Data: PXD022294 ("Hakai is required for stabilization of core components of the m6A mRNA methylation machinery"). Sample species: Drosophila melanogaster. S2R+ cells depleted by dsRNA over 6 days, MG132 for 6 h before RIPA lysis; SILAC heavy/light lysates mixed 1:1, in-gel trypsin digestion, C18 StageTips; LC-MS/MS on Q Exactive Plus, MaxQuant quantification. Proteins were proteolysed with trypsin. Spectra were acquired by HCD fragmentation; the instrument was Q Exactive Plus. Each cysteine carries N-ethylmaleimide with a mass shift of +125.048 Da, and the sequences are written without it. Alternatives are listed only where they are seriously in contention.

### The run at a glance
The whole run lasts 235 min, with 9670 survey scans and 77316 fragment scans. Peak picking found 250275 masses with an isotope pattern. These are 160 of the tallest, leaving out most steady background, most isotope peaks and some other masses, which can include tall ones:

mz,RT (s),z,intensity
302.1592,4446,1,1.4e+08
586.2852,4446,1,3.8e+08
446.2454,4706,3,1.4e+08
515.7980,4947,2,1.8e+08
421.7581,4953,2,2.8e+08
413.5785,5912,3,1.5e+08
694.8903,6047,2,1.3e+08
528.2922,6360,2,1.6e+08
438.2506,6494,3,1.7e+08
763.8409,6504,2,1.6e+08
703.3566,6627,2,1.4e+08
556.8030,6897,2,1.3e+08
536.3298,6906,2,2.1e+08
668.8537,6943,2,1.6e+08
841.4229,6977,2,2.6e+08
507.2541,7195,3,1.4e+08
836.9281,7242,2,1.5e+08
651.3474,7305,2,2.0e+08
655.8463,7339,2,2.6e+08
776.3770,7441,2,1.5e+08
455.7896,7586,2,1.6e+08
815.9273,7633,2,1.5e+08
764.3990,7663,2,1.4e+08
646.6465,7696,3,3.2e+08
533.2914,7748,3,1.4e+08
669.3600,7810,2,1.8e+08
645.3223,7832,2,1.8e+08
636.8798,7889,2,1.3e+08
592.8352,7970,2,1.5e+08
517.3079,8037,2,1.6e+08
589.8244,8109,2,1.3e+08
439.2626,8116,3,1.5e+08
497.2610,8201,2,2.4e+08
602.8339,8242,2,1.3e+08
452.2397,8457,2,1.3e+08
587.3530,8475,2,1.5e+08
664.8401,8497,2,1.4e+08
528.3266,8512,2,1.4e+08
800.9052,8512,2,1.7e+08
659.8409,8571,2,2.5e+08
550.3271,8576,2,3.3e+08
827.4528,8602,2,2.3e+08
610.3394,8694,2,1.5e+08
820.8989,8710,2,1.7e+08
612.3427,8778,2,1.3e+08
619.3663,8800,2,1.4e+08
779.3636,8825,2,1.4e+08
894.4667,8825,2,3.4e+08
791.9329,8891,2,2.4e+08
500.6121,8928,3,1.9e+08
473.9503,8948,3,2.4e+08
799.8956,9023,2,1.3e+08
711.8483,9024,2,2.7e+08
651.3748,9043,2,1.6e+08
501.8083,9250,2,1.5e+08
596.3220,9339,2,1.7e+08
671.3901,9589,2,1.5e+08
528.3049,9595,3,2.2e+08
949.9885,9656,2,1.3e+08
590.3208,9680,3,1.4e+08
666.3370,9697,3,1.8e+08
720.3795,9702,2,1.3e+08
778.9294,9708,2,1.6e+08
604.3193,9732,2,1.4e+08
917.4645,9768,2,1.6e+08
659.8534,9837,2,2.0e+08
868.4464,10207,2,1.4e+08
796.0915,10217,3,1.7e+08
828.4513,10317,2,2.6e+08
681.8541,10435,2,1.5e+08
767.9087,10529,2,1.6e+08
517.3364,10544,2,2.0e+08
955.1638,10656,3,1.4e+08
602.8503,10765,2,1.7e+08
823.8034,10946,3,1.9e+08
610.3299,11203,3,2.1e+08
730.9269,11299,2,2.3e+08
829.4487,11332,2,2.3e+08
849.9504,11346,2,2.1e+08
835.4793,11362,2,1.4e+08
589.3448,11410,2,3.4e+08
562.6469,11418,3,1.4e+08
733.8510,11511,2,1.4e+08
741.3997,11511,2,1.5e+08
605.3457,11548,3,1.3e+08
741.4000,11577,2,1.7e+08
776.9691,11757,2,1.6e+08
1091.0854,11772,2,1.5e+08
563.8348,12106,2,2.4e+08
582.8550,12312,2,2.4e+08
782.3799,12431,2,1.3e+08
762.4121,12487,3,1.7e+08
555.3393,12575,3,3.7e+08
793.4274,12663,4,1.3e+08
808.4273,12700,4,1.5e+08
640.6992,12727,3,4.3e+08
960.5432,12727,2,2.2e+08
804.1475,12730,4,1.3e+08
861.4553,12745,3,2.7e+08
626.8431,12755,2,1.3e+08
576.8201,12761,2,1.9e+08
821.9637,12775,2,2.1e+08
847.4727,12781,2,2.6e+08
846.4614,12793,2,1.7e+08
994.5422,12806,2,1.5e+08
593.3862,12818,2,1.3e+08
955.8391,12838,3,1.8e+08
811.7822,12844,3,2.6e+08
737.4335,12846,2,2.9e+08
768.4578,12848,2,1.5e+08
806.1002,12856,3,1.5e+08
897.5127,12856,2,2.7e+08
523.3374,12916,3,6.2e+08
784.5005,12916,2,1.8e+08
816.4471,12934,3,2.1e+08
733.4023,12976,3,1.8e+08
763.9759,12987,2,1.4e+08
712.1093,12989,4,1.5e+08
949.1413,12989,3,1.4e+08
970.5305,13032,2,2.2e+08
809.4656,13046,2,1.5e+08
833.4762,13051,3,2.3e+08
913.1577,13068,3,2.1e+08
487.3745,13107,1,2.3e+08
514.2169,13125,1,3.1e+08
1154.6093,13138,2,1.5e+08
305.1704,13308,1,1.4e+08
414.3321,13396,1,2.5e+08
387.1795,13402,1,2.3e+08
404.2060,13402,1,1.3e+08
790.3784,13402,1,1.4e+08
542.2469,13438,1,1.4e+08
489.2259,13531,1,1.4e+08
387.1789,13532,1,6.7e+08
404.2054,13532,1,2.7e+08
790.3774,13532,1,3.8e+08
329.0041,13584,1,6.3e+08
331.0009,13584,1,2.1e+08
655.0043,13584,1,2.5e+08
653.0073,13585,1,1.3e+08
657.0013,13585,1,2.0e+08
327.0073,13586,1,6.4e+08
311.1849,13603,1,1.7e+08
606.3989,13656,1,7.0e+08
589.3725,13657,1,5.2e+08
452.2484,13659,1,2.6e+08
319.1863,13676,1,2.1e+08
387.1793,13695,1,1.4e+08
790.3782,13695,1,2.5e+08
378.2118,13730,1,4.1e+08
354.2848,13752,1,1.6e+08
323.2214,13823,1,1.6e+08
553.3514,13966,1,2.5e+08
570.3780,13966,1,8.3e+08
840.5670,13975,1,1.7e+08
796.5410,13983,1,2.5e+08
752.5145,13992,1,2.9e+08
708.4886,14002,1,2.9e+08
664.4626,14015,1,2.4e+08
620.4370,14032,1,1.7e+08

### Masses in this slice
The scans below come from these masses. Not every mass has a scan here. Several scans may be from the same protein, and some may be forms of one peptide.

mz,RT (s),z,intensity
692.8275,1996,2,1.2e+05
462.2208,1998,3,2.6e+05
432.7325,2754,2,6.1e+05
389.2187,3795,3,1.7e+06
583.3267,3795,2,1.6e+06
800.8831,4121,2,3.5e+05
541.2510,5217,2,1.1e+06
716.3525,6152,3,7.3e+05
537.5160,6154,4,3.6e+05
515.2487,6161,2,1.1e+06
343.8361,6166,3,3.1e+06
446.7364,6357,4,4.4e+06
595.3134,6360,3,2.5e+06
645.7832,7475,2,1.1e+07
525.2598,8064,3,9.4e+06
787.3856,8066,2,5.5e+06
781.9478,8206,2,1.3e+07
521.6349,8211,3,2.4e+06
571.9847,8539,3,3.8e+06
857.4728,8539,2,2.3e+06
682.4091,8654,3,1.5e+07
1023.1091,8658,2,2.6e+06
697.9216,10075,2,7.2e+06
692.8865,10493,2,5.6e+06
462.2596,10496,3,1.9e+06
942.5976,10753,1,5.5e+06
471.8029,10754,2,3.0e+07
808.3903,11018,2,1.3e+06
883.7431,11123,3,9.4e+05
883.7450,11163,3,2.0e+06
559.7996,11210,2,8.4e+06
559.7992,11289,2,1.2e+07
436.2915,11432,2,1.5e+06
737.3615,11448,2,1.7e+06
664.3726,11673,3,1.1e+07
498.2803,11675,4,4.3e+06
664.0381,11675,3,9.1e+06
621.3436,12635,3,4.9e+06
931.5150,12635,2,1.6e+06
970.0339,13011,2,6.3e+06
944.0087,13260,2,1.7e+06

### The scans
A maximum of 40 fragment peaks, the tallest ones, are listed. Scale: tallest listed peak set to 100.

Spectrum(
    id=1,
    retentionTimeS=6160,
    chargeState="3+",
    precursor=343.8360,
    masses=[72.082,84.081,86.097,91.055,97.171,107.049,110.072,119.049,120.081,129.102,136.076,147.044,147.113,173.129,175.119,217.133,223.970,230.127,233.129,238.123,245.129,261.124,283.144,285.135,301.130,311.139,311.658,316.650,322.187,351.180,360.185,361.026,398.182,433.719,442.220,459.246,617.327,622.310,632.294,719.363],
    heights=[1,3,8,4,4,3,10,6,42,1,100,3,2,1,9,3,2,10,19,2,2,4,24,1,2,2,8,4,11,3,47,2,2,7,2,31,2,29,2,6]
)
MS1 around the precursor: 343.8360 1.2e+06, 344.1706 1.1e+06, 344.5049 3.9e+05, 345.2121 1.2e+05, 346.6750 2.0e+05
Sequence: YFPYHFR - very high
Protein: THO complex subunit 2 (tho2, E2QCS8)
Annotation:
immonium Y: 136.076
y5++: 360.185
immonium F: 120.081
y3+: 459.246
y4+: 622.310
a2+: 283.144
PY-CO internal: 233.129
y2+: 322.187
y3++: 230.127
immonium H: 110.072
y1+: 175.119
y4++: 311.658
y6++: 433.719
y5+: 719.363
PY internal: 261.124
FP-CO internal: 217.133
PYH internal: 398.182
YH internal: 301.130
y3-NH3+: 442.220
FP internal: 245.129
b2+: 311.139
HF internal: 285.135

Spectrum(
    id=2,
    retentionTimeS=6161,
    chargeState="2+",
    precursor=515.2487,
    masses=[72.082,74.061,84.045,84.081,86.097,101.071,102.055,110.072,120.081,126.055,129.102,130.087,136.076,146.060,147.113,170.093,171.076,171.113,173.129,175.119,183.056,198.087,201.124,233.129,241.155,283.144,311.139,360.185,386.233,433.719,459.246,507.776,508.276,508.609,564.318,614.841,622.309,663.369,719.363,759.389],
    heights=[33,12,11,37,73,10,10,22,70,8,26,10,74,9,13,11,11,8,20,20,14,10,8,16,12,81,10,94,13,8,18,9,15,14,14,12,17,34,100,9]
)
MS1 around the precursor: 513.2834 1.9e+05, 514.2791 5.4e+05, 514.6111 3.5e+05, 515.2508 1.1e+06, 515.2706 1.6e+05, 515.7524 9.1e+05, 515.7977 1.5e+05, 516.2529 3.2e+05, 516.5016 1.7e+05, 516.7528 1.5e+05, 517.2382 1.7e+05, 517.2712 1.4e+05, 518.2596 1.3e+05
The same neutral mass as scan 1, at another charge and at about the same time. The peaks in common include that scan's b2+, y1+, y3+, y4+, y5+, y5++ and y6++.
Sequence: YFPYHFR - very high
Protein: THO complex subunit 2 (tho2, E2QCS8)
Annotation:
y5+: 719.363
y5++: 360.185
a2+: 283.144
immonium Y: 136.076
immonium F: 120.081
immonium H: 110.072
y1+: 175.119
y3+: 459.246
y4+: 622.309
b2+: 311.139
y6++: 433.719

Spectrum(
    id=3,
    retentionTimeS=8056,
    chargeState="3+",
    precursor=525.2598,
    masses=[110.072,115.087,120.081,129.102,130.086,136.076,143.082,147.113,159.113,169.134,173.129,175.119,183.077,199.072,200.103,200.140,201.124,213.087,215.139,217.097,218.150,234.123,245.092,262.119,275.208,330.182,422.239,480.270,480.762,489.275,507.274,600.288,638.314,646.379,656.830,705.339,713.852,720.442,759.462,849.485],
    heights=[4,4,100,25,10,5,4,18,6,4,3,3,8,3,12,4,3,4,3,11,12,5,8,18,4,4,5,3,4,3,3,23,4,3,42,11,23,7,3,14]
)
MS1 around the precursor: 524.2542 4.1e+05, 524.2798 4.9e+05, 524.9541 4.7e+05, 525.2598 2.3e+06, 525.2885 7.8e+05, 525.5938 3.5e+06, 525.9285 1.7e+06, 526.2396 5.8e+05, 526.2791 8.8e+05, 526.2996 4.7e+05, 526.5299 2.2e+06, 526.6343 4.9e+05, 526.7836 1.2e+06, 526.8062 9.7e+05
Sequence: FNLFREESEGFAK - very high
Protein: THO complex subunit 2 (tho2, E2QCS8)
Annotation:
immonium F: 120.081
y11++: 656.830
y1-H2O+: 129.102
y12++: 713.852
y10++: 600.288
b2+: 262.119
y1+: 147.113
y2+: 218.150
y1-NH3+: 130.086
b2-NH3+: 245.092
y4+: 422.239
a2+: 234.123
y6+: 638.314
y2-H2O+: 200.140
y2-NH3+: 201.124

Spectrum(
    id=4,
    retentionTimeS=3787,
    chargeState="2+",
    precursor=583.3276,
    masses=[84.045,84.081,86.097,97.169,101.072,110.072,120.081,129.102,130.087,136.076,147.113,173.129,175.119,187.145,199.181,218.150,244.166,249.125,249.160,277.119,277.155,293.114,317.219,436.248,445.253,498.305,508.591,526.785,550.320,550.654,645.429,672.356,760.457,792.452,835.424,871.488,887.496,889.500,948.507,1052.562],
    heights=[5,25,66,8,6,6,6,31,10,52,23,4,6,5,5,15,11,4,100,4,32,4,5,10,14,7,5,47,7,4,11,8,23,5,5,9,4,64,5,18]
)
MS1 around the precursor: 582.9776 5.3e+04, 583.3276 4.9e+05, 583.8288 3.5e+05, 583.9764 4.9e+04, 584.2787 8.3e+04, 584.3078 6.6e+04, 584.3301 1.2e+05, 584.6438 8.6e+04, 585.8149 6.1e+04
Sequence: LYEDSKLVAK - very high
Protein: THO complex subunit 2 (tho2, E2QCS8)
Annotation:
a2+: 249.160
immonium L/I: 86.097
y8+: 889.500
immonium Y: 136.076
y9++: 526.785
b2+: 277.155
y1-H2O+: 129.102
immonium K-NH3: 84.081
y1+: 147.113
y7+: 760.457
y9+: 1052.562
y2+: 218.150
y8++: 445.253
y6+: 645.429
y1-NH3+: 130.087
y8-H2O++: 436.248
y8-H2O+: 871.488
immonium E-H2O: 84.045
y3+: 317.219
b8+: 948.507
YE internal: 293.114

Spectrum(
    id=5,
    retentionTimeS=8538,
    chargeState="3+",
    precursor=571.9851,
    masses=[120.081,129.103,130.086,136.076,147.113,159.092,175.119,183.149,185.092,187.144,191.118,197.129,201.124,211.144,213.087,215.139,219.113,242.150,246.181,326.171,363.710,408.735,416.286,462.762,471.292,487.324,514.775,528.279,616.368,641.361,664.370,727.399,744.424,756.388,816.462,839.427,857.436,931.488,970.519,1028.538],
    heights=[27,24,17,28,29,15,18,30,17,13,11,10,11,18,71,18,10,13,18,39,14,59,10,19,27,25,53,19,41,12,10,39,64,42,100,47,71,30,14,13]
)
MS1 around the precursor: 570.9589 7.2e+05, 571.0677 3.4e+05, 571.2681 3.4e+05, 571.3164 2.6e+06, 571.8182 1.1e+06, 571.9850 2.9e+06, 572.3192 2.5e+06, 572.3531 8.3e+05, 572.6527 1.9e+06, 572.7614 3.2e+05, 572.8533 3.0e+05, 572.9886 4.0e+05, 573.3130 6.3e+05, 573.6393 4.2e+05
Sequence: ERLEIDTLQEAGIVK - very high
Protein: THO complex subunit 2 (tho2, E2QCS8)
Annotation:
b7+: 857.436
y7+: 744.424
b7-H2O+: 839.427
b6+: 756.388
y6+: 616.368
y7-NH3+: 727.399
y1+: 147.113
y5+: 487.324
y1-H2O+: 129.103
b4+: 528.279
TL internal: 215.139
y2+: 246.181
y1-NH3+: 130.086
b8+: 970.519
y7-H2O++: 363.710
LQ internal: 242.150
TL-CO internal: 187.144
b5+: 641.361
b3-H2O++: 191.118
y4+: 416.286
TL-H2O internal: 197.129
Probable co-eluting peptide: LPDPFTPNLK, charge 2, m/z 571.32; its peaks: b2+ 211.144, b3+ 326.171, y4+ 471.292, y7+ 816.462, y8+ 931.488, y9+ 1028.538

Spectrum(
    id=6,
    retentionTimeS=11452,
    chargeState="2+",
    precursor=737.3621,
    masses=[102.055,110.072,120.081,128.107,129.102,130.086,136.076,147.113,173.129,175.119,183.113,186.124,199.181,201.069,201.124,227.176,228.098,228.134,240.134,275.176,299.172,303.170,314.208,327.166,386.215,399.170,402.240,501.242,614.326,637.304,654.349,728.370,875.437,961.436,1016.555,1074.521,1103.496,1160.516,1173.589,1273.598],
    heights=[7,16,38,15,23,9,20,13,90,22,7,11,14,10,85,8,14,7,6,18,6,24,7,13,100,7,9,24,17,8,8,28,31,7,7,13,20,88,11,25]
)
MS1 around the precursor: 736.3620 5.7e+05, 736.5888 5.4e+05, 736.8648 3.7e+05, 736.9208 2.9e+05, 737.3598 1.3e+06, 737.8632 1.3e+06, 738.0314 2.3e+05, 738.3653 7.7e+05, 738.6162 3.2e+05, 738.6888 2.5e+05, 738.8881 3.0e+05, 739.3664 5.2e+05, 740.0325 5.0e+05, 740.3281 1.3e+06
Sequence: SLIGCFNLDPNR - very high
Protein: THO complex subunit 2 (tho2, E2QCS8)
Annotation:
y3+: 386.215
a2+: 173.129
y9+: 1160.516
b2+: 201.124
immonium F: 120.081
y7+: 875.437
y6+: 728.370
y10+: 1273.598
y4+: 501.242
y1+: 175.119
y8+: 1103.496
y5+: 614.326
LI-CO internal: 199.181
LI internal: 227.176
y10++: 637.304
NL internal: 228.134
IGC internal: 399.170
b2-H2O+: 183.113
b3+: 314.208

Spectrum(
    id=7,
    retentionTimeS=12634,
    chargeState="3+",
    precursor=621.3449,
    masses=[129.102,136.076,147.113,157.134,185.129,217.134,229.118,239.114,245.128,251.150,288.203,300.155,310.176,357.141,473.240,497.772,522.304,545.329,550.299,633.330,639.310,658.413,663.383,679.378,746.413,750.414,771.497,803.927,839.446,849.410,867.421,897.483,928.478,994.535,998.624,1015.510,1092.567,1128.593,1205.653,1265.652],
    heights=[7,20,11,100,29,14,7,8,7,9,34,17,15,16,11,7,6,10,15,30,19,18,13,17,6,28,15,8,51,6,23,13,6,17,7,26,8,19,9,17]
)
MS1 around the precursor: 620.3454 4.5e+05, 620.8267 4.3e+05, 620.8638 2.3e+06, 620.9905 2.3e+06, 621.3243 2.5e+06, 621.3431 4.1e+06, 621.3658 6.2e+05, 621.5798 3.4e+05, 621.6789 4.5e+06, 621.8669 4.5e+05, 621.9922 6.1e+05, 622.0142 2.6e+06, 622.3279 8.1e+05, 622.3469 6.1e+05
Sequence: AIADLIHLSVENIYYK - high
Protein: THO complex subunit 2 (tho2, E2QCS8)
Annotation:
a2+: 157.134
y14++: 839.446
y10++: 633.330
b2+: 185.129
y8+: 1015.510
immonium Y: 136.076
y9+: 1128.593
IAD internal: 300.155
y10+: 1265.652
y2+: 310.176
y3+: 473.240
y1+: 147.113
IH internal: 251.150
y13++: 803.927
DL internal: 229.118
y1-H2O+: 129.102
y12++: 746.413
y7+: 928.478

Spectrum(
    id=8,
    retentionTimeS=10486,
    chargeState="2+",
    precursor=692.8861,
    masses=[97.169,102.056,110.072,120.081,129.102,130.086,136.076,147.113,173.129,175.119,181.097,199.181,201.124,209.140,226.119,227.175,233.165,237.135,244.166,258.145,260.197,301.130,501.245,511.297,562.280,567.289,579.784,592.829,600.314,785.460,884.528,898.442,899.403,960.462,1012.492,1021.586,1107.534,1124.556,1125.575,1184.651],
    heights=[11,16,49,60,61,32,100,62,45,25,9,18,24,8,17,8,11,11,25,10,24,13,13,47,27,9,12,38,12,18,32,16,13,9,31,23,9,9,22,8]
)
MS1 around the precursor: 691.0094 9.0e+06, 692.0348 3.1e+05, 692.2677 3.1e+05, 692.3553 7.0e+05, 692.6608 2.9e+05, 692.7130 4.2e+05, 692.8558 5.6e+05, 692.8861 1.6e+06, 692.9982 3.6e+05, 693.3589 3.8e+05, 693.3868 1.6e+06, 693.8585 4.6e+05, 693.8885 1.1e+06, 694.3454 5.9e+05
Sequence: SLYHVCALLLK - very high
Protein: THO complex subunit 2 (tho2, E2QCS8)
Annotation:
immonium Y: 136.076
y1+: 147.113
y1-H2O+: 129.102
immonium H: 110.072
y8++: 511.297
a2+: 173.129
y9++: 592.829
y1-NH3+: 130.086
y7+: 884.528
b8+: 1012.492
y2+: 260.197
b2+: 201.124
y8+: 1021.586
b9+: 1125.575
y6+: 785.460
LL-CO internal: 199.181
b7+: 899.403
b4+: 501.245
YH internal: 301.130
b5+: 600.314
HV internal: 237.135
HV-CO internal: 209.140
y9+: 1184.651
LL internal: 227.175

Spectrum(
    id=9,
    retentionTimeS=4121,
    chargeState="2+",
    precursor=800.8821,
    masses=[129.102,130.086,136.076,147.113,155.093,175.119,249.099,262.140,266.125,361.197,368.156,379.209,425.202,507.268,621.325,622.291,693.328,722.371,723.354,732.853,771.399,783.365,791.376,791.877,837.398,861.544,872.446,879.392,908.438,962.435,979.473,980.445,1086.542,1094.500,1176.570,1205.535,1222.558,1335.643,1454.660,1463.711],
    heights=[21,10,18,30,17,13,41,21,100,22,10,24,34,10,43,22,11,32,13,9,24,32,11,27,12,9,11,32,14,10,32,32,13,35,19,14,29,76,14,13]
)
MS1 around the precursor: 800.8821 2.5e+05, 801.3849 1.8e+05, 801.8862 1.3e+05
Sequence: HQLQDAADTPVYDK - very high
Protein: THO complex subunit 2 (tho2, E2QCS8)
Annotation:
b2+: 266.125
y12+: 1335.643
y5+: 621.325
b2-NH3+: 249.099
y10+: 1094.500
y3+: 425.202
b9+: 980.445
y6+: 722.371
y9+: 979.473
b8+: 879.392
y1+: 147.113
y11+: 1222.558
precursor-H2O++: 791.877
b3+: 379.209
b3-H2O+: 361.197
b5+: 622.291
y2+: 262.140
y1-H2O+: 129.102
b11+: 1176.570
immonium Y: 136.076
y8+: 908.438
y11-NH3+: 1205.535
b13+: 1454.660
y13-H2O++: 723.354
y13+: 1463.711
y7+: 837.398
b6+: 693.328
y1-NH3+: 130.086
b4+: 507.268
b9-H2O+: 962.435

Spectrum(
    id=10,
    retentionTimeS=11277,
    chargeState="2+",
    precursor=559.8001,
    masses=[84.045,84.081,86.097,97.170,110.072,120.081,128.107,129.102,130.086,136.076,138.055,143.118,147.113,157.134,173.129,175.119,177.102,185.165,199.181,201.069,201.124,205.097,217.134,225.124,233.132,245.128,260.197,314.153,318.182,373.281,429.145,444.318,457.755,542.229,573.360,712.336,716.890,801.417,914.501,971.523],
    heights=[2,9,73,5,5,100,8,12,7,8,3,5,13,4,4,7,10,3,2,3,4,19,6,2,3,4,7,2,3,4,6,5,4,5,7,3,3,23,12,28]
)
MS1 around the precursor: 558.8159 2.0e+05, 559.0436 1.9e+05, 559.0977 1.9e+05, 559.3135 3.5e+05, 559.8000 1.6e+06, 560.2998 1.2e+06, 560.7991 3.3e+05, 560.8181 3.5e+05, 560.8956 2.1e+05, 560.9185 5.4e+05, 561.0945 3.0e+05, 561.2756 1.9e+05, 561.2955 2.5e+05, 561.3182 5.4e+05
Sequence: FGLCEALLK - very high
Protein: THO complex subunit 2 (tho2, E2QCS8)
Annotation:
immonium F: 120.081
immonium L/I: 86.097
y8+: 971.523
y6+: 801.417
b2+: 205.097
y1+: 147.113
y7+: 914.501
y1-H2O+: 129.102
a2+: 177.102
immonium K-NH3: 84.081
y2+: 260.197
y1-NH3+: 130.086
y5+: 573.360
CEA internal: 429.145
y4+: 444.318
LCEA internal: 542.229
y7++: 457.755
y3+: 373.281
b3+: 318.182
immonium E-H2O: 84.045

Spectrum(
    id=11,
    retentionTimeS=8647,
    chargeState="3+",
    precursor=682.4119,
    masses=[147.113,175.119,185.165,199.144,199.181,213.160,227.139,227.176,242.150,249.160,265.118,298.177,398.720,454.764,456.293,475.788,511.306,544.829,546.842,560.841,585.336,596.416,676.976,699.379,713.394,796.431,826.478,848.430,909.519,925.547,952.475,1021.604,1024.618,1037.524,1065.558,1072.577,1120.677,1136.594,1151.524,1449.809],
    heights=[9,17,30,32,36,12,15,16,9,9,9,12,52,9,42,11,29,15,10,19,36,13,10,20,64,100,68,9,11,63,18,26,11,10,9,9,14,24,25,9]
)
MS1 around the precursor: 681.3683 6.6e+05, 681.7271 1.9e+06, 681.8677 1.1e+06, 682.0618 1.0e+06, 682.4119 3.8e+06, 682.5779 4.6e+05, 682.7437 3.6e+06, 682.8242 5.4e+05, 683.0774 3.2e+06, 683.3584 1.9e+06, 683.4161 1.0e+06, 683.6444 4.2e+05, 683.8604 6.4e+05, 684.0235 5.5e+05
Sequence: IIQKLPEQAVVLQEPIAR - very high
Protein: THO complex subunit 2 (tho2, E2QCS8)
Annotation:
y7+: 826.478
y6+: 713.394
y8+: 925.547
y4+: 456.293
a2+: 199.181
y5+: 585.336
VV internal: 199.144
VL-CO internal: 185.165
b9++: 511.306
b9+: 1021.604
b10++: 560.841
y1+: 175.119
b2+: 227.176
b10+: 1120.677
b5+: 596.416
VL internal: 213.160
y9+: 1024.618
b8++: 475.788
IQ internal: 242.150
y13+: 1449.809
y8-NH3++: 454.764
Probable co-eluting peptide: EYKKPVLIYLPPNAELR, charge 3, m/z 681.73; its peaks: y6+ 699.379, y7+ 796.431, y8+ 909.519, y9+ 1072.577

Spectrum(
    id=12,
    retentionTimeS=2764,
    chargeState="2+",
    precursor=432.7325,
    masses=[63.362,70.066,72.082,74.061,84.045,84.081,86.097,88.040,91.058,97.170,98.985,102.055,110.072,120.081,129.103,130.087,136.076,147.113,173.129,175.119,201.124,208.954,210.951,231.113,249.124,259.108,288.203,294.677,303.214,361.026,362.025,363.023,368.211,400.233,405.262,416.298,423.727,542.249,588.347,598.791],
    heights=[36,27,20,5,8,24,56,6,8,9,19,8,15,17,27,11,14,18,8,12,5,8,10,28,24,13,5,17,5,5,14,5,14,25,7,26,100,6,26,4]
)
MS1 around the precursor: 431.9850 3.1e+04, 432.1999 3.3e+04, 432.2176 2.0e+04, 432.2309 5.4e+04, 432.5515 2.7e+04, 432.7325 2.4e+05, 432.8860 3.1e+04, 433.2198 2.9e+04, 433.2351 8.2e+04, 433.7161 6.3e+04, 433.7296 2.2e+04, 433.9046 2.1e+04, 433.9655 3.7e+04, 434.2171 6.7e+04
Sequence: EFGDLRK - very high
Protein: THO complex subunit 2 (tho2, E2QCS8)
Annotation:
precursor-H2O++: 423.727
immonium L/I: 86.097
y1-H2O+: 129.103
y5+: 588.347
y3+: 416.298
immonium K-NH3: 84.081
a2+: 249.124
y1+: 147.113
y5++: 294.677
immonium F: 120.081
y6++: 368.211
b2-H2O+: 259.108
y1-NH3+: 130.087
immonium E-H2O: 84.045
a1+: 102.055
immonium D: 88.040
y2+: 303.214

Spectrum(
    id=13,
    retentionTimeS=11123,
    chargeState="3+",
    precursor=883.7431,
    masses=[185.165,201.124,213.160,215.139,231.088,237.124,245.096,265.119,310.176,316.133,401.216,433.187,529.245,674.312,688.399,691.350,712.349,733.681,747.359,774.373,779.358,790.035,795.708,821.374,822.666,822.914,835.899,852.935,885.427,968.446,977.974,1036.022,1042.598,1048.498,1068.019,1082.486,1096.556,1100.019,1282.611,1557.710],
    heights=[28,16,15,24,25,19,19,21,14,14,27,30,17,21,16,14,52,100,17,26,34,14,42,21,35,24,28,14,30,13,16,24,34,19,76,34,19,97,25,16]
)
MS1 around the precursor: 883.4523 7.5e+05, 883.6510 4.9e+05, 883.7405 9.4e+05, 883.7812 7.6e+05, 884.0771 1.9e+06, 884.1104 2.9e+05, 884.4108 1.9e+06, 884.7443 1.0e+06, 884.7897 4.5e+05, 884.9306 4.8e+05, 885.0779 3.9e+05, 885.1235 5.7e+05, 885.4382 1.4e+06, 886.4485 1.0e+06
Sequence: YTWPM(ox)ANVLGPAM(diox)HYDTVLMYK - very low or YTWPM(ox)ANVLGPAMHYDTVLM(diox)YK - very low
Protein: THO complex subunit 2 (tho2, E2QCS8), if the peptide is right
Annotation (top candidate):
y19+++: 733.681
y19++: 1100.019
y19-CH4SO++: 1068.019
y20+++: 795.708
y13++: 779.358
b3-H2O+: 433.187
y15++: 885.427
y14++: 835.899
b2+: 265.119
a2+: 237.124
PM(ox)ANV internal: 529.245
y17++: 977.974
y13+: 1557.710
PM(ox)A internal: 316.133
y2+: 310.176

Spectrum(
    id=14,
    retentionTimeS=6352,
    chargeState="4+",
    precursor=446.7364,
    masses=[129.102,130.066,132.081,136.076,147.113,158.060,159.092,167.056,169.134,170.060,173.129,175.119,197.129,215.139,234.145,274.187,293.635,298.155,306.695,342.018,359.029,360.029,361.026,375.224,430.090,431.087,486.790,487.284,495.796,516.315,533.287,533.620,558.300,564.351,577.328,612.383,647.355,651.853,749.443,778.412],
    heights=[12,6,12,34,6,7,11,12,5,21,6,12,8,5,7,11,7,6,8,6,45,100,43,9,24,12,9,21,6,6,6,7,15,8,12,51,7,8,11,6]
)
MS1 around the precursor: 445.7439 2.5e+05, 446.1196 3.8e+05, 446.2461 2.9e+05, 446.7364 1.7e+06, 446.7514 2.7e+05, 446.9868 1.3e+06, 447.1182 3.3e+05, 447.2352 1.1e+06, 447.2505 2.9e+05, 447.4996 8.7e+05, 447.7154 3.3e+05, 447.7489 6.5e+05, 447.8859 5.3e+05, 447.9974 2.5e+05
Sequence: WKNDSYQLHPNLIR - high
Protein: THO complex subunit 2 (tho2, E2QCS8)
Annotation:
y5+: 612.383
immonium Y: 136.076
y8-NH3++: 487.284
y9++: 577.328
y1+: 175.119
y6+: 749.443
immonium W: 159.092
y6++: 375.224
y5++: 306.695
y13+++ isotope: 533.620
y13+++: 533.287
b2-NH3+: 298.155
y8++: 495.796

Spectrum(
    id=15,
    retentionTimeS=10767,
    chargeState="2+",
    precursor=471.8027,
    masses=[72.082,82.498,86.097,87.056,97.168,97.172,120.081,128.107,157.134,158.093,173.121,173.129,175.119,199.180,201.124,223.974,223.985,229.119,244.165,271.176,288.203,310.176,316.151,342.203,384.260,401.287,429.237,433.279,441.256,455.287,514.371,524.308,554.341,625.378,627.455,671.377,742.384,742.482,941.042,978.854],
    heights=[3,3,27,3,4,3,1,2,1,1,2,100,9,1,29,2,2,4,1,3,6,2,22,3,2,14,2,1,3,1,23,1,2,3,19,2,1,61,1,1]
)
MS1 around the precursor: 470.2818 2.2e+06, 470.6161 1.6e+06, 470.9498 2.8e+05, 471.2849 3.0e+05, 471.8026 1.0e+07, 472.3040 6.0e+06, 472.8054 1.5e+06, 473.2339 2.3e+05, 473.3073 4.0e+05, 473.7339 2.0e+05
Sequence: SLDLLILR - very high
Protein: THO complex subunit 2 (tho2, E2QCS8)
Annotation:
a2+: 173.129
y6+: 742.482
b2+: 201.124
immonium L/I: 86.097
y4+: 514.371
b3+: 316.151
y5+: 627.455
y3+: 401.287
y1+: 175.119
y2+: 288.203
LD internal: 229.119
LDL internal: 342.203
y2-NH3+: 271.176
b4+: 429.237
y3-NH3+: 384.260
LDLL internal: 455.287
b5-H2O+: 524.308
y1-NH3+: 158.093

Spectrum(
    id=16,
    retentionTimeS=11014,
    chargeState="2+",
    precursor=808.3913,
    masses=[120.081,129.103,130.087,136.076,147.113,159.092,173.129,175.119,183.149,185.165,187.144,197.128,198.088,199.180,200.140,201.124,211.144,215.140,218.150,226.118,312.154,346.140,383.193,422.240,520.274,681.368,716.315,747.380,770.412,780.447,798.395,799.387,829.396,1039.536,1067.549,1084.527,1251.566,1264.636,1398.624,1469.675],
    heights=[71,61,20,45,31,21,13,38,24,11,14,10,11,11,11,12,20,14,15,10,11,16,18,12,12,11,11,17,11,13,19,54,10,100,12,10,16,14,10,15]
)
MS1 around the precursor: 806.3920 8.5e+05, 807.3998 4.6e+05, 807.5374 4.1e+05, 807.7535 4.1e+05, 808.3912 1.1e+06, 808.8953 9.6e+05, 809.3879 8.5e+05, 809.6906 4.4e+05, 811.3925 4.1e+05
Sequence: (ac)-FNLFREESEGFAK - very low
Protein: THO complex subunit 2 (tho2, E2QCS8), if the peptide is right
Annotation:
immonium F: 120.081
y1-H2O+: 129.103
precursor-H2O++: 799.387
y1+: 147.113
y1-NH3+: 130.087
b10+: 1251.566
y2+: 218.150
b12+: 1469.675
y4+: 422.240
y2-NH3+: 201.124
y2-H2O+: 200.140
b11+: 1398.624

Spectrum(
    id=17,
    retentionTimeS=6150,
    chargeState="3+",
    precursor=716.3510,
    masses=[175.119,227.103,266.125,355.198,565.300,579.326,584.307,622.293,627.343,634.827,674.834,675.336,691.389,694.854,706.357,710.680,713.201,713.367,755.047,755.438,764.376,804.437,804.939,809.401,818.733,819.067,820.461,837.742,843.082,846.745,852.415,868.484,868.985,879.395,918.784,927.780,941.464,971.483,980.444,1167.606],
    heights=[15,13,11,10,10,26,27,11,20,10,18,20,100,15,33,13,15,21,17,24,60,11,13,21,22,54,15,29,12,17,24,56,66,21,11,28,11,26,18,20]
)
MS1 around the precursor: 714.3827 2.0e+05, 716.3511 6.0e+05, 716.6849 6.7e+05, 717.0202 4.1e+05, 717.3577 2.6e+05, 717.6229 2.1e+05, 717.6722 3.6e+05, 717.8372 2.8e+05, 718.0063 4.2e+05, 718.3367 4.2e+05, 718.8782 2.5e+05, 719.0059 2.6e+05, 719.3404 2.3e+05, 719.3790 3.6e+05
Compared with scan 9, the neutral mass is about 546.28 Da heavier. Recurring here: that scan's b2+, b5+, b8+ and b9+. Moved by the same mass: that scan's y3+ to 971.483 (y8+ here), y5+ to 1167.606 (y10+ here).
Sequence: HQLQDAADTPVYDKN(deam)GVFK - high
Protein: THO complex subunit 2 (tho2, E2QCS8)
Annotation:
b7+: 764.376
y10++: 584.307
y8+: 971.483
b8+: 879.395
y10+: 1167.606
b9+: 980.444
precursor-NH3+++: 710.680
b2+: 266.125
y17++: 941.464
b5+: 622.293
y5+: 565.300
y11++: 634.827

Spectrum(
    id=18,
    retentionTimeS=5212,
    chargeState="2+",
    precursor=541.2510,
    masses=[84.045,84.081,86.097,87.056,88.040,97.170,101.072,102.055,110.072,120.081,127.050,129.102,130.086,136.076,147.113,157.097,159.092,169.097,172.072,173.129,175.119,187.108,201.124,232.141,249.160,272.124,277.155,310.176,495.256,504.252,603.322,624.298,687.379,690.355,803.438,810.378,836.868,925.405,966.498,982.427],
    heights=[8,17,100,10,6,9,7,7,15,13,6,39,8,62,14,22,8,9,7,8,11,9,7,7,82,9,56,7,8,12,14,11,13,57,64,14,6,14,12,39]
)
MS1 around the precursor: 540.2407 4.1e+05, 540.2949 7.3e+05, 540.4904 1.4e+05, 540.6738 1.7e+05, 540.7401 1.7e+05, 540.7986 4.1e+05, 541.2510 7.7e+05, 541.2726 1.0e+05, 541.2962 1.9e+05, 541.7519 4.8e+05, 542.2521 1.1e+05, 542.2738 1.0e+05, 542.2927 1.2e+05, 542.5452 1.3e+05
Sequence: VGDWENAYK - very high
Protein: THO complex subunit 2 (tho2, E2QCS8)
Annotation:
immonium Y: 136.076
a2+: 129.102
y8+: 982.427
b2+: 157.097
immonium K-NH3: 84.081
y1+: 147.113
y7+: 925.405
y6+: 810.378
y5+: 624.298
immonium N: 87.056
b3+: 272.124
immonium E-H2O: 84.045
y1-NH3+: 130.086
y4+: 495.256
immonium W: 159.092
y2+: 310.176
immonium E: 102.055
immonium D: 88.040
Probable co-eluting peptide: IYISVNSGAR, charge 2, m/z 540.30; its peaks: y1+ 175.119, b2+ 277.155, y5+ 504.252, y6+ 603.322, y7+ 690.355, y8+ 803.438, y9+ 966.498

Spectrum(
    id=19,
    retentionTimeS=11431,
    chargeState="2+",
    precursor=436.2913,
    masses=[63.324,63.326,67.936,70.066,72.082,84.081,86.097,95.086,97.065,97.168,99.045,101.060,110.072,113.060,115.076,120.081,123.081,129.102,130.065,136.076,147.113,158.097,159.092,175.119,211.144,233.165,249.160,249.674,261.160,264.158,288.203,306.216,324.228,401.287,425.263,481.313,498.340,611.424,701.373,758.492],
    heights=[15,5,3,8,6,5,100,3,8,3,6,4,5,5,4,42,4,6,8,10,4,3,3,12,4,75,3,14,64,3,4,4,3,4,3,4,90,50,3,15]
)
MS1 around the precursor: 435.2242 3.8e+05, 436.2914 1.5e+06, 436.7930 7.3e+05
Sequence: LFIPLLR - high or LFLPLLR - very low
Protein: THO complex subunit 2 (tho2, E2QCS8)
Annotation (top candidate):
immonium L/I: 86.097
y4+: 498.340
a2+: 233.165
b2+: 261.160
y5+: 611.424
immonium F: 120.081
y6+: 758.492
y4++: 249.674
y1+: 175.119
immonium P: 70.066
y2+: 288.203
IP internal: 211.144
y4-NH3+: 481.313
y5++: 306.216
y3+: 401.287
IPL internal: 324.228

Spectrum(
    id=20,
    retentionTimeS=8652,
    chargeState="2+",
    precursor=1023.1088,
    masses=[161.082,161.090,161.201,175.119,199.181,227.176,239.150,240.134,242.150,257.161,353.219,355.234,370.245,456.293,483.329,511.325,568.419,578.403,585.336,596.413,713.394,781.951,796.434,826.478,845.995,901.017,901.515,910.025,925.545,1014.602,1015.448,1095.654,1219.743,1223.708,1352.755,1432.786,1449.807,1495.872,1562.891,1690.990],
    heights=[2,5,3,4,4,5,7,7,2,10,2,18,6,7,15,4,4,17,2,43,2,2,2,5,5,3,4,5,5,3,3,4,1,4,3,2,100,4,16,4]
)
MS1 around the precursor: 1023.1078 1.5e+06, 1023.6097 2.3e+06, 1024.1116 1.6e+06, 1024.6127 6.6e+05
The same neutral mass as scan 11, in a different charge state and at about the same time. Shared peaks include that scan's b5+, y1+, y4+, y5+, y6+, y7+, y8+ and y13+.
Sequence: IIQKLPEQAVVLQEPIAR - very high
Protein: THO complex subunit 2 (tho2, E2QCS8)
Annotation:
y13+: 1449.807
b5+: 596.413
b3+: 355.234
b5-H2O+: 578.403
y14+: 1562.891
b4+: 483.329
QK internal: 257.161
y4+: 456.293
IQK internal: 370.245
y7+: 826.478
y15++: 845.995
y8+: 925.545
b2+: 227.176
y16++: 910.025
y16-NH3++: 901.515
a2+: 199.181
y10+: 1095.654
a5+: 568.419
y1+: 175.119
y15+: 1690.990
y11+: 1223.708
y16-H2O++: 901.017
y12+: 1352.755
precursor-NH3++: 1014.602
y5+: 585.336
y14++: 781.951
y6+: 713.394
y13-NH3+: 1432.786
IQ internal: 242.150
b11+: 1219.743

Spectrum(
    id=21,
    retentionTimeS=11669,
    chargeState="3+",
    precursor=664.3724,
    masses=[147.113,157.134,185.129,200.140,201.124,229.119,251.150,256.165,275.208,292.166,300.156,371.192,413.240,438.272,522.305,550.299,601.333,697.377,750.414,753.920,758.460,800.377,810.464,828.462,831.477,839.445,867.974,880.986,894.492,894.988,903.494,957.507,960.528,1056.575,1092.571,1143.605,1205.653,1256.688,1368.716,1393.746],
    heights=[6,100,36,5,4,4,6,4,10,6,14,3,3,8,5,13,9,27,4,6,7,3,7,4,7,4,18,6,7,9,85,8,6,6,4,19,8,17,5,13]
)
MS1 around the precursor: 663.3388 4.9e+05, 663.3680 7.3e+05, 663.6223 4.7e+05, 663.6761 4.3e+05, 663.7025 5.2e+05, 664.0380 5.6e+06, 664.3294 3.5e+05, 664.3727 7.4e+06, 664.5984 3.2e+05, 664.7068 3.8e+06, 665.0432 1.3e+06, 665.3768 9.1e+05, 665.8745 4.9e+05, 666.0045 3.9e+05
Sequence: AIADLIHLSVENIYYKK picked at isotope +1 - very high
Protein: THO complex subunit 2 (tho2, E2QCS8)
Annotation:
a2+: 157.134
y15++: 903.494
b2+: 185.129
y11++: 697.377
y9+: 1143.605
y14++: 867.974
y10+: 1256.688
IAD internal: 300.156
y11+: 1393.746
y2+: 275.208
y4+: 601.333
y15-NH3++: 894.988
y7+: 957.507
y3+: 438.272
y13++: 810.464
y15-H2O++: 894.492
y1+: 147.113
YK internal: 292.166
y12++: 753.920
IH internal: 251.150
y8+: 1056.575
LS internal: 201.124
y6+: 828.462
DL internal: 229.119
b3+: 256.165
b4+: 371.192
IADL internal: 413.240

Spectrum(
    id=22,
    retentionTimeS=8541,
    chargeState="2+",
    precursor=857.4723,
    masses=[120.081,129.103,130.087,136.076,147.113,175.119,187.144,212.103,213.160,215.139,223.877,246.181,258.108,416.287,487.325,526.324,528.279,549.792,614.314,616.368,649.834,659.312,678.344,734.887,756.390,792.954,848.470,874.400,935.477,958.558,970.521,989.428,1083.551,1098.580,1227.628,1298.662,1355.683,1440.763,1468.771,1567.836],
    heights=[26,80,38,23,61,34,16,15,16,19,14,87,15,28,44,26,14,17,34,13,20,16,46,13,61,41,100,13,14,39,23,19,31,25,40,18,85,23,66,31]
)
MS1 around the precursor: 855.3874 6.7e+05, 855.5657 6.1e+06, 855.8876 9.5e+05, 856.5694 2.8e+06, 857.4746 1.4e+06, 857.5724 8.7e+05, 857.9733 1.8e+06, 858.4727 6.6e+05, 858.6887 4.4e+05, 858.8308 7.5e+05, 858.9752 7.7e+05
The same neutral mass as scan 5, at another charge and at about the same time. Recurring here: that scan's b4+, b6+, b8+, y1+, y2+, y4+, y5+ and y6+.
Sequence: ERLEIDTLQEAGIVK - very high
Protein: THO complex subunit 2 (tho2, E2QCS8)
Annotation:
precursor-H2O++: 848.470
y2+: 246.181
b12+: 1355.683
y1-H2O+: 129.103
b13+: 1468.771
y1+: 147.113
b6+: 756.390
b12++: 678.344
y5+: 487.325
y14++: 792.954
b10+: 1227.628
y9+: 958.558
y1-NH3+: 130.087
b10++: 614.314
b14+: 1567.836
y4+: 416.287
b9+: 1098.580
a13+: 1440.763
b8+: 970.521
b11++: 649.834
TL internal: 215.139
b11+: 1298.662
b9++: 549.792
IV internal: 213.160
TL-CO internal: 187.144
QE internal: 258.108
b4+: 528.279
y6+: 616.368
b13++: 734.887

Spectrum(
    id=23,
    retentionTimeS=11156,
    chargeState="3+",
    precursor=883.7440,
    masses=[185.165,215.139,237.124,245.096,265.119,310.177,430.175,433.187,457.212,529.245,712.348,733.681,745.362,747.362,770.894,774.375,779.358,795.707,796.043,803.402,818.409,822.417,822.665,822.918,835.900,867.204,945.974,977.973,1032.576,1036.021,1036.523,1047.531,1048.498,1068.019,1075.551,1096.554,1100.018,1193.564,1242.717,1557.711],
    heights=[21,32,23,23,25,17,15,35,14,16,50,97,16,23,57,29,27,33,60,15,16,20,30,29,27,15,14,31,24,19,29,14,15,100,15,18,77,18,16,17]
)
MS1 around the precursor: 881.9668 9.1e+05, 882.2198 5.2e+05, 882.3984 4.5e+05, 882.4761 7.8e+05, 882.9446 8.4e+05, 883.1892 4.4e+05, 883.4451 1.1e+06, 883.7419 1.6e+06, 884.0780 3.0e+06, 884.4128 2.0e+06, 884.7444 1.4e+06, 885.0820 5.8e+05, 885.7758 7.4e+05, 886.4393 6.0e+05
Sequence: YTWPM(ox)ANVLGPAM(diox)HYDTVLMYK - very low or YTWPM(ox)ANVLGPAMHYDTVLM(diox)YK - very low
Protein: THO complex subunit 2 (tho2, E2QCS8), if the peptide is right
Annotation (top candidate):
y19-CH4SO++: 1068.019
y19+++: 733.681
y19++: 1100.018
y20+++ isotope: 796.043
b3-H2O+: 433.187
y20+++: 795.707
y17++: 977.973
y13++: 779.358
y14++: 835.900
b2+: 265.119
a2+: 237.124
y2+: 310.177
y13+: 1557.711
PM(ox)ANV internal: 529.245
PM(ox)AN internal: 430.175

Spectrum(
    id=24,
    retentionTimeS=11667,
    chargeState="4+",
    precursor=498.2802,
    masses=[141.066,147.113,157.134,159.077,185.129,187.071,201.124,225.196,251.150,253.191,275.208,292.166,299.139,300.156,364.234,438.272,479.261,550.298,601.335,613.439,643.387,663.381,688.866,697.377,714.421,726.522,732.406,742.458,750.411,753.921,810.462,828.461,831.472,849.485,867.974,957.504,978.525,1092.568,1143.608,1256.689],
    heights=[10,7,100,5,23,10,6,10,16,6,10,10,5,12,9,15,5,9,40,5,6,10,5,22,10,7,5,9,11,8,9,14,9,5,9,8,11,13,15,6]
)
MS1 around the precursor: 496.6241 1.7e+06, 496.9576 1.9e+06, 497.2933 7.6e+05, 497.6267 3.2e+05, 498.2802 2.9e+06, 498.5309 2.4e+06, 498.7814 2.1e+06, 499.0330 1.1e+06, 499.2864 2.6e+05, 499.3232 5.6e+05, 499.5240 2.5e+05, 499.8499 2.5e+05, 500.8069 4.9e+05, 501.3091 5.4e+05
Against scan 7, this peptide measures about 128.08 Da heavier. The peaks in common include scan 7's b2+ and y1+. Shifted by that mass, divided by the ion's charge: that scan's y8+ to 1143.608 (y9+ here), y9+ to 1256.689 (y10+ here), y10++ to 697.377 (y11++ here), y12++ to 810.462 (y13++ here), y13++ to 867.974 (y14++ here).
Sequence: AIADLIHLSVENIYYKK - very high
Protein: THO complex subunit 2 (tho2, E2QCS8)
Annotation:
a2+: 157.134
y4+: 601.335
b2+: 185.129
y11++: 697.377
IH internal: 251.150
y9+: 1143.608
y3+: 438.272
y6+: 828.461
IAD internal: 300.156
y5+: 714.421
YK internal: 292.166
y2+: 275.208
AD internal: 187.071
y14++: 867.974
y13++: 810.462
LIH internal: 364.234
y12++: 753.921
y7+: 957.504
y1+: 147.113
LS internal: 201.124
y10+: 1256.689
AD-CO internal: 159.077
y11-NH3++: 688.866
y7++: 479.261

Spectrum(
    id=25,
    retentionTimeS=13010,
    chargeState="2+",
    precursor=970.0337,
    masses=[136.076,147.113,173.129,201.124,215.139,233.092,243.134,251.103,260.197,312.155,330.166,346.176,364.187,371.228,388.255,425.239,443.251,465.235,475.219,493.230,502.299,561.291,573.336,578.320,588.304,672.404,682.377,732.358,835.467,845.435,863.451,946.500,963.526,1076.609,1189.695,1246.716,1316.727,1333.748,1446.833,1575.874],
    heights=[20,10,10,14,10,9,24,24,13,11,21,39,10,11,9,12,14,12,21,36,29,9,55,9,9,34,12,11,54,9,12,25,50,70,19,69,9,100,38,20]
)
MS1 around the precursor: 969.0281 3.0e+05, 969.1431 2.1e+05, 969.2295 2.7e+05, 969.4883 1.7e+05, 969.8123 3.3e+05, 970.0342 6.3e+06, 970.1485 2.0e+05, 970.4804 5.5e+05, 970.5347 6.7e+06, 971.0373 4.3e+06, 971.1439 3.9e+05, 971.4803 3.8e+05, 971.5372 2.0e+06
Sequence: YSIELSGLLQYVANQLK - very high
Protein: THO complex subunit 2 (tho2, E2QCS8)
Annotation:
y12+: 1333.748
y9+: 1076.609
y11+: 1246.716
y5+: 573.336
y7+: 835.467
y8+: 963.526
b3-H2O+: 346.176
y13+: 1446.833
b4+: 493.230
y6+: 672.404
y4+: 502.299
y8-NH3+: 946.500
IE internal: 243.134
b2+: 251.103
b4-H2O+: 475.219
SIE internal: 330.166
immonium Y: 136.076
y14+: 1575.874
y10+: 1189.695
SI internal: 201.124
SIEL internal: 443.251
y2+: 260.197
b8+: 863.451
a4+: 465.235
SIE-H2O internal: 312.155
b7-H2O+: 732.358
y3-NH3+: 371.228
y1+: 147.113
b3+: 364.187
SI-CO internal: 173.129
IE-CO internal: 215.139
b5-H2O+: 588.304
b2-H2O+: 233.092
b8-H2O+: 845.435
y3+: 388.255
y12-NH3+: 1316.727

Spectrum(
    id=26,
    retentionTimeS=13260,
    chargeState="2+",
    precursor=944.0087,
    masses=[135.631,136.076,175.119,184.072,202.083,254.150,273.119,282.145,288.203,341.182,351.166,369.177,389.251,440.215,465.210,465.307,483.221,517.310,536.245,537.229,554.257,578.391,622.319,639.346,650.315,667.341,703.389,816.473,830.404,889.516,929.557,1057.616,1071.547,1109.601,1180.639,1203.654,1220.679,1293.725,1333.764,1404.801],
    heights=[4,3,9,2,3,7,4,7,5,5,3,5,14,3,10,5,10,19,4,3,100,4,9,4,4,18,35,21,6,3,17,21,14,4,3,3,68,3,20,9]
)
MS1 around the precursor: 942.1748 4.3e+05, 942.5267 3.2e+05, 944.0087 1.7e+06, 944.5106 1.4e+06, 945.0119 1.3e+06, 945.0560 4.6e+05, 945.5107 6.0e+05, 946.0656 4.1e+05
Sequence: (pyro)-QGISNAIYQLLWQTLR - very high
Protein: THO complex subunit 2 (tho2, E2QCS8)
Annotation:
b6+: 554.257
y9+: 1220.679
y5+: 703.389
y6+: 816.473
y8+: 1057.616
y10+: 1333.764
y4+: 517.310
b7+: 667.341
y7+: 929.557
b10+: 1071.547
y3+: 389.251
b5+: 483.221
b5-H2O+: 465.210
y1+: 175.119
y11+: 1404.801
b3+: 282.145
a3+: 254.150
b8+: 830.404
y2+: 288.203
b4+: 369.177
a4+: 341.182
b6-H2O+: 536.245
b7-NH3+: 650.315
SNA internal: 273.119
a7+: 639.346
SN internal: 202.083
y9-NH3+: 1203.654
b6-NH3+: 537.229
immonium Y: 136.076
b4-H2O+: 351.166
SN-H2O internal: 184.072

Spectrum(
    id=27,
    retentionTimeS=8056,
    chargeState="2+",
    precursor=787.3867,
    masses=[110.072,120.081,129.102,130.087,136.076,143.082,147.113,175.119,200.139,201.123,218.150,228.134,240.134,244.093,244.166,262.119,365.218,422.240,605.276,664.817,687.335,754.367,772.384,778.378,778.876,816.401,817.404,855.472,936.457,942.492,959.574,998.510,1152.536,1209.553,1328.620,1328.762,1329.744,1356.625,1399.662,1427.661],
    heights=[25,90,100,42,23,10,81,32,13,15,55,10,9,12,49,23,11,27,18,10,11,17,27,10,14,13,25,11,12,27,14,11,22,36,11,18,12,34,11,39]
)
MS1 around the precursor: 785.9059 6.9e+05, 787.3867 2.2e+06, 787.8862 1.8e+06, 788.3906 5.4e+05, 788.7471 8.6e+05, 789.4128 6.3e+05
The same neutral mass as scan 3, at another charge and at about the same time. Shared peaks include that scan's b2+, y1+, y2+ and y4+.
Sequence: FNLFREESEGFAK - very high
Protein: THO complex subunit 2 (tho2, E2QCS8)
Annotation:
y1-H2O+: 129.102
immonium F: 120.081
y1+: 147.113
y2+: 218.150
y1-NH3+: 130.087
b12+: 1427.661
b10+: 1209.553
b11+: 1356.625
y4+: 422.240
b2+: 262.119
b9+: 1152.536
b10++: 605.276
y2-NH3+: 201.123
precursor-NH3++: 778.876
y2-H2O+: 200.139
b7+: 936.457
a11+: 1328.620
a12+: 1399.662
y3+: 365.218
NL internal: 228.134
precursor-H2O++: 778.378

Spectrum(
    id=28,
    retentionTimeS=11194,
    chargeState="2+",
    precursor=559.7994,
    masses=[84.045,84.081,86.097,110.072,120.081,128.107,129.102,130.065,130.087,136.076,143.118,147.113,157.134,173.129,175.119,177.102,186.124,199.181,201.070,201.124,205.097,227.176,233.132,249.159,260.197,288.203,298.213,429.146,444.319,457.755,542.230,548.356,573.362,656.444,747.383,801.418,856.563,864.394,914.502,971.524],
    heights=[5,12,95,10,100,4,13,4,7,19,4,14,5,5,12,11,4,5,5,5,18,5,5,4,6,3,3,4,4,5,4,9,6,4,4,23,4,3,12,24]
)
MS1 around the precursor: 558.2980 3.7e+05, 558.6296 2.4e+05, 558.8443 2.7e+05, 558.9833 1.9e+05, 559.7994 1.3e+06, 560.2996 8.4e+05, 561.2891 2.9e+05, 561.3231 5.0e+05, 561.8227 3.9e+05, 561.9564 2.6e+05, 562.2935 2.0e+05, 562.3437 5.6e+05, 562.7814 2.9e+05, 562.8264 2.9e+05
The same precursor as scan 10. Shared peaks include that scan's y1+, y2+, y4+, y5+, y6+, y7+, y7++ and y8+.
Sequence: FGLCEALLK - very high
Protein: THO complex subunit 2 (tho2, E2QCS8)
Annotation:
immonium F: 120.081
immonium L/I: 86.097
y8+: 971.524
y6+: 801.418
b2+: 205.097
y1+: 147.113
y1-H2O+: 129.102
immonium K-NH3: 84.081
y7+: 914.502
a2+: 177.102
y1-NH3+: 130.087
y2+: 260.197
y5+: 573.362
LL-CO internal: 199.181
immonium E-H2O: 84.045
y7++: 457.755
LL internal: 227.176
CEA internal: 429.146
LCEA internal: 542.230
y4+: 444.319
ALL internal: 298.213

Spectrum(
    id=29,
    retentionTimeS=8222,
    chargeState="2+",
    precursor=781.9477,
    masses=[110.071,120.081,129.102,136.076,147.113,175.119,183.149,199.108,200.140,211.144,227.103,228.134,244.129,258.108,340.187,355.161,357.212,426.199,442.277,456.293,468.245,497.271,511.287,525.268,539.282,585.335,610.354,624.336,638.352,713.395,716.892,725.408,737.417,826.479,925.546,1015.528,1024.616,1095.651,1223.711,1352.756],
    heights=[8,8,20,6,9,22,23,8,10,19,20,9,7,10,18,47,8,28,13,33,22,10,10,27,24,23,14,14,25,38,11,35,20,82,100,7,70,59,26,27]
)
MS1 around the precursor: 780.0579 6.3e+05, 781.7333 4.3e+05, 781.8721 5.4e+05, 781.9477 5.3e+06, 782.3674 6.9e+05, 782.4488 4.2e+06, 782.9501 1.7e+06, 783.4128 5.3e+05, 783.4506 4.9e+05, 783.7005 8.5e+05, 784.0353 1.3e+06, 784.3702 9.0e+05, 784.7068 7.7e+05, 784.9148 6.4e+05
Compared with scan 20, this peptide measures about 482.32 Da lighter. The peaks in common include that scan's y4+, y5+, y6+, y7+, y8+, y10+, y11+ and y12+. Shifted by that mass: that scan's b11+ to 737.417 (b7+ here).
Sequence: LPEQAVVLQEPIAR - very high
Protein: THO complex subunit 2 (tho2, E2QCS8)
Annotation:
y8+: 925.546
y7+: 826.479
y9+: 1024.616
y10+: 1095.651
PEQ internal: 355.161
y6+: 713.395
y13++: 725.408
y4+: 456.293
PEQA internal: 426.199
PEQAV internal: 525.268
y12+: 1352.756
y11+: 1223.711
b6+: 638.352
b5+: 539.282
y5+: 585.335
a2+: 183.149
y1+: 175.119
b4+: 468.245
b7+: 737.417
PE internal: 227.103
b2+: 211.144
b3+: 340.187
PEQAVV internal: 624.336
a6+: 610.354
y13-NH3++: 716.892
EQ internal: 258.108
a5+: 511.287
PE-CO internal: 199.108

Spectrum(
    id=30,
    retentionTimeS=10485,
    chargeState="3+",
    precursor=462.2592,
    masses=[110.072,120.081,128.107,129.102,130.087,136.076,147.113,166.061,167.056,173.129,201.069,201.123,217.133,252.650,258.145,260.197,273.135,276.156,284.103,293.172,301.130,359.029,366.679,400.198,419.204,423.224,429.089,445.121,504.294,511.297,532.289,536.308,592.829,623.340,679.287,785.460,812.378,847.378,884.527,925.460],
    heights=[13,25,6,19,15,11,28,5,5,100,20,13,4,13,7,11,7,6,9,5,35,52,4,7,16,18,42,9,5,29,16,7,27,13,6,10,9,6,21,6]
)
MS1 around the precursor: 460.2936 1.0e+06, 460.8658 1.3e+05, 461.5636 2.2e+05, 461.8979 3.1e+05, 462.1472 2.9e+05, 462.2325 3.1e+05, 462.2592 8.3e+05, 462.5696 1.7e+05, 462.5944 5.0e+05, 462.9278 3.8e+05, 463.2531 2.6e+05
Same neutral mass as scan 8, at another charge and at about the same time. Shared peaks include scan 8's b2+, y1+, y2+, y6+, y7+, y8++ and y9++.
Sequence: SLYHVCALLLK - very high
Protein: THO complex subunit 2 (tho2, E2QCS8)
Annotation:
a2+: 173.129
YH internal: 301.130
y8++: 511.297
y1+: 147.113
y9++: 592.829
y7+: 884.527
y1-H2O+: 129.102
y1-NH3+: 130.087
b2+: 201.123
immonium H: 110.072
y2+: 260.197
immonium Y: 136.076
y6+: 785.460
YHV internal: 400.198
YH-CO internal: 273.135

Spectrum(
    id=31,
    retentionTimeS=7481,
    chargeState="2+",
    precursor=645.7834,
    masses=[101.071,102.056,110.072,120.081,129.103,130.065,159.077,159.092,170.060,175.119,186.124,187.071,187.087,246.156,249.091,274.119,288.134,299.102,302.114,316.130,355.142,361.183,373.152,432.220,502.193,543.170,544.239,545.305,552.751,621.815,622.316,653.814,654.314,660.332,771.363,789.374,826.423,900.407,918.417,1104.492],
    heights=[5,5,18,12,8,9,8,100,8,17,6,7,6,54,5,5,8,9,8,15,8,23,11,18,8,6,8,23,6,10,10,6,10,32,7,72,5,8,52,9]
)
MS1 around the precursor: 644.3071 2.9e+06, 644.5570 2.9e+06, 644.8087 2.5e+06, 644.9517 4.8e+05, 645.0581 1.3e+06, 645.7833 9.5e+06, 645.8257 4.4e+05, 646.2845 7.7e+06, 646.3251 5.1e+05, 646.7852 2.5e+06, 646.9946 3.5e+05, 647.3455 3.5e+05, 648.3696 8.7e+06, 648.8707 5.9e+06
Sequence: ADWEEDLADAR - very high
Protein: THO complex subunit 2 (tho2, E2QCS8)
Annotation:
immonium W: 159.092
y7+: 789.374
y2+: 246.156
y8+: 918.417
y6+: 660.332
y3+: 361.183
y5+: 545.305
y4+: 432.220
y1+: 175.119
WE internal: 316.130
b3+: 373.152
y9+: 1104.492
y9-NH3++: 544.239
y8-H2O+: 900.407
b4+: 502.193
DW internal: 302.114
WE-CO internal: 288.134
a2+: 159.077
b3-H2O+: 355.142
b2+: 187.071
y7-H2O+: 771.363
y9++: 552.751
DW-CO internal: 274.119
immonium E: 102.056

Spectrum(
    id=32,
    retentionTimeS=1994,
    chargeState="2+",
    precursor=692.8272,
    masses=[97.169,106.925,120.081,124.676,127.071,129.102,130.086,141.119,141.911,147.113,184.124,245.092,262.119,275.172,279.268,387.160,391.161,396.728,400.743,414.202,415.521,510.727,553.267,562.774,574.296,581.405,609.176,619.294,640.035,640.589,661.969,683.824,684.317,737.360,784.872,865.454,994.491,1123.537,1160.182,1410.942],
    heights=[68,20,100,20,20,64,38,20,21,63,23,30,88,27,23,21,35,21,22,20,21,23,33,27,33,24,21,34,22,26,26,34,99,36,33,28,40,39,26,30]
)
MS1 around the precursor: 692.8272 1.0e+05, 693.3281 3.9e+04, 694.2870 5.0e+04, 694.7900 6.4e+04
Sequence: FNEEKYNANQK - very high
Protein: THO complex subunit 2 (tho2, E2QCS8)
Annotation:
immonium F: 120.081
precursor-NH3++: 684.317
b2+: 262.119
y1-H2O+: 129.102
y1+: 147.113
y8+: 994.491
y9+: 1123.537
y1-NH3+: 130.086
y6+: 737.360
b3+: 391.161
y10++: 619.294
precursor-H2O++: 683.824
y5+: 574.296
y9-H2O++: 553.267
b2-NH3+: 245.092
y7+: 865.454
y2+: 275.172

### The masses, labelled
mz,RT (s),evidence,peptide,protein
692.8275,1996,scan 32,FNEEKYNANQK,tho2
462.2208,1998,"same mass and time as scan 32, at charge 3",FNEEKYNANQK,tho2
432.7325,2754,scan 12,EFGDLRK,tho2
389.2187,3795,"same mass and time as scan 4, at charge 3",LYEDSKLVAK,tho2
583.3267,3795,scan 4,LYEDSKLVAK,tho2
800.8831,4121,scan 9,HQLQDAADTPVYDK,tho2
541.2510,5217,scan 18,VGDWENAYK,tho2
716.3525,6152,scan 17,HQLQDAADTPVYDKN(deam)GVFK,tho2
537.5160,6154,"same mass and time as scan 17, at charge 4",HQLQDAADTPVYDKN(deam)GVFK,tho2
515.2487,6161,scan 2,YFPYHFR,tho2
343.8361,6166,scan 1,YFPYHFR,tho2
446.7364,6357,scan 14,WKNDSYQLHPNLIR,tho2
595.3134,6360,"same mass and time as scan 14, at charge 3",WKNDSYQLHPNLIR,tho2
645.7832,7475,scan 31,ADWEEDLADAR,tho2
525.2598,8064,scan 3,FNLFREESEGFAK,tho2
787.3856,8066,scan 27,FNLFREESEGFAK,tho2
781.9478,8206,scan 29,LPEQAVVLQEPIAR,tho2
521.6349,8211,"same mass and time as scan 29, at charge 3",LPEQAVVLQEPIAR,tho2
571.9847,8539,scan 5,ERLEIDTLQEAGIVK,tho2
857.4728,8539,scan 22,ERLEIDTLQEAGIVK,tho2
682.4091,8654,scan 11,IIQKLPEQAVVLQEPIAR,tho2
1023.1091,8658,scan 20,IIQKLPEQAVVLQEPIAR,tho2
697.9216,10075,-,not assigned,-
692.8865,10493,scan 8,SLYHVCALLLK,tho2
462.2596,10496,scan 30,SLYHVCALLLK,tho2
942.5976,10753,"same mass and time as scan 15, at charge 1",SLDLLILR,tho2
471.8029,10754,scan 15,SLDLLILR,tho2
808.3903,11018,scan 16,(ac)-FNLFREESEGFAK (only a guess),"tho2, if the peptide is right"
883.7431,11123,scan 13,YTWPM(ox)ANVLGPAM(diox)HYDTVLMYK (only a guess),"tho2, if the peptide is right"
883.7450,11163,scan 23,YTWPM(ox)ANVLGPAM(diox)HYDTVLMYK (only a guess),"tho2, if the peptide is right"
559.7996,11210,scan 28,FGLCEALLK,tho2
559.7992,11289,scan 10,FGLCEALLK,tho2
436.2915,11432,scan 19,LFIPLLR,tho2
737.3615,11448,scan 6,SLIGCFNLDPNR,tho2
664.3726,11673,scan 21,AIADLIHLSVENIYYKK picked at isotope +1,tho2
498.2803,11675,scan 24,AIADLIHLSVENIYYKK,tho2
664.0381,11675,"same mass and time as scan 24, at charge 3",AIADLIHLSVENIYYKK,tho2
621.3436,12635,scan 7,AIADLIHLSVENIYYK,tho2
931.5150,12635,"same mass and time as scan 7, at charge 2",AIADLIHLSVENIYYK,tho2
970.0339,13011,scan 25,YSIELSGLLQYVANQLK,tho2
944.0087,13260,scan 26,(pyro)-QGISNAIYQLLWQTLR,tho2

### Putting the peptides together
- Scans 1, 2, 3, 4, 5, 6, 7, 8, 9, 10, 11, 12, 14, 15, 17, 18, 19, 20, 21, 22, 24, 25, 26, 27, 28, 29, 30, 31 and 32: 22 peptides of THO complex subunit 2 (tho2, E2QCS8). These scans cover residues 82-116, 185-199, 221-233, 257-268, 286-292, 320-330, 352-362, 391-454, 469-478, 483-489, 575-581, 588-601, 714-730 and 734-741 of its 1642 residues. Scans 13, 16 and 23 may belong here too.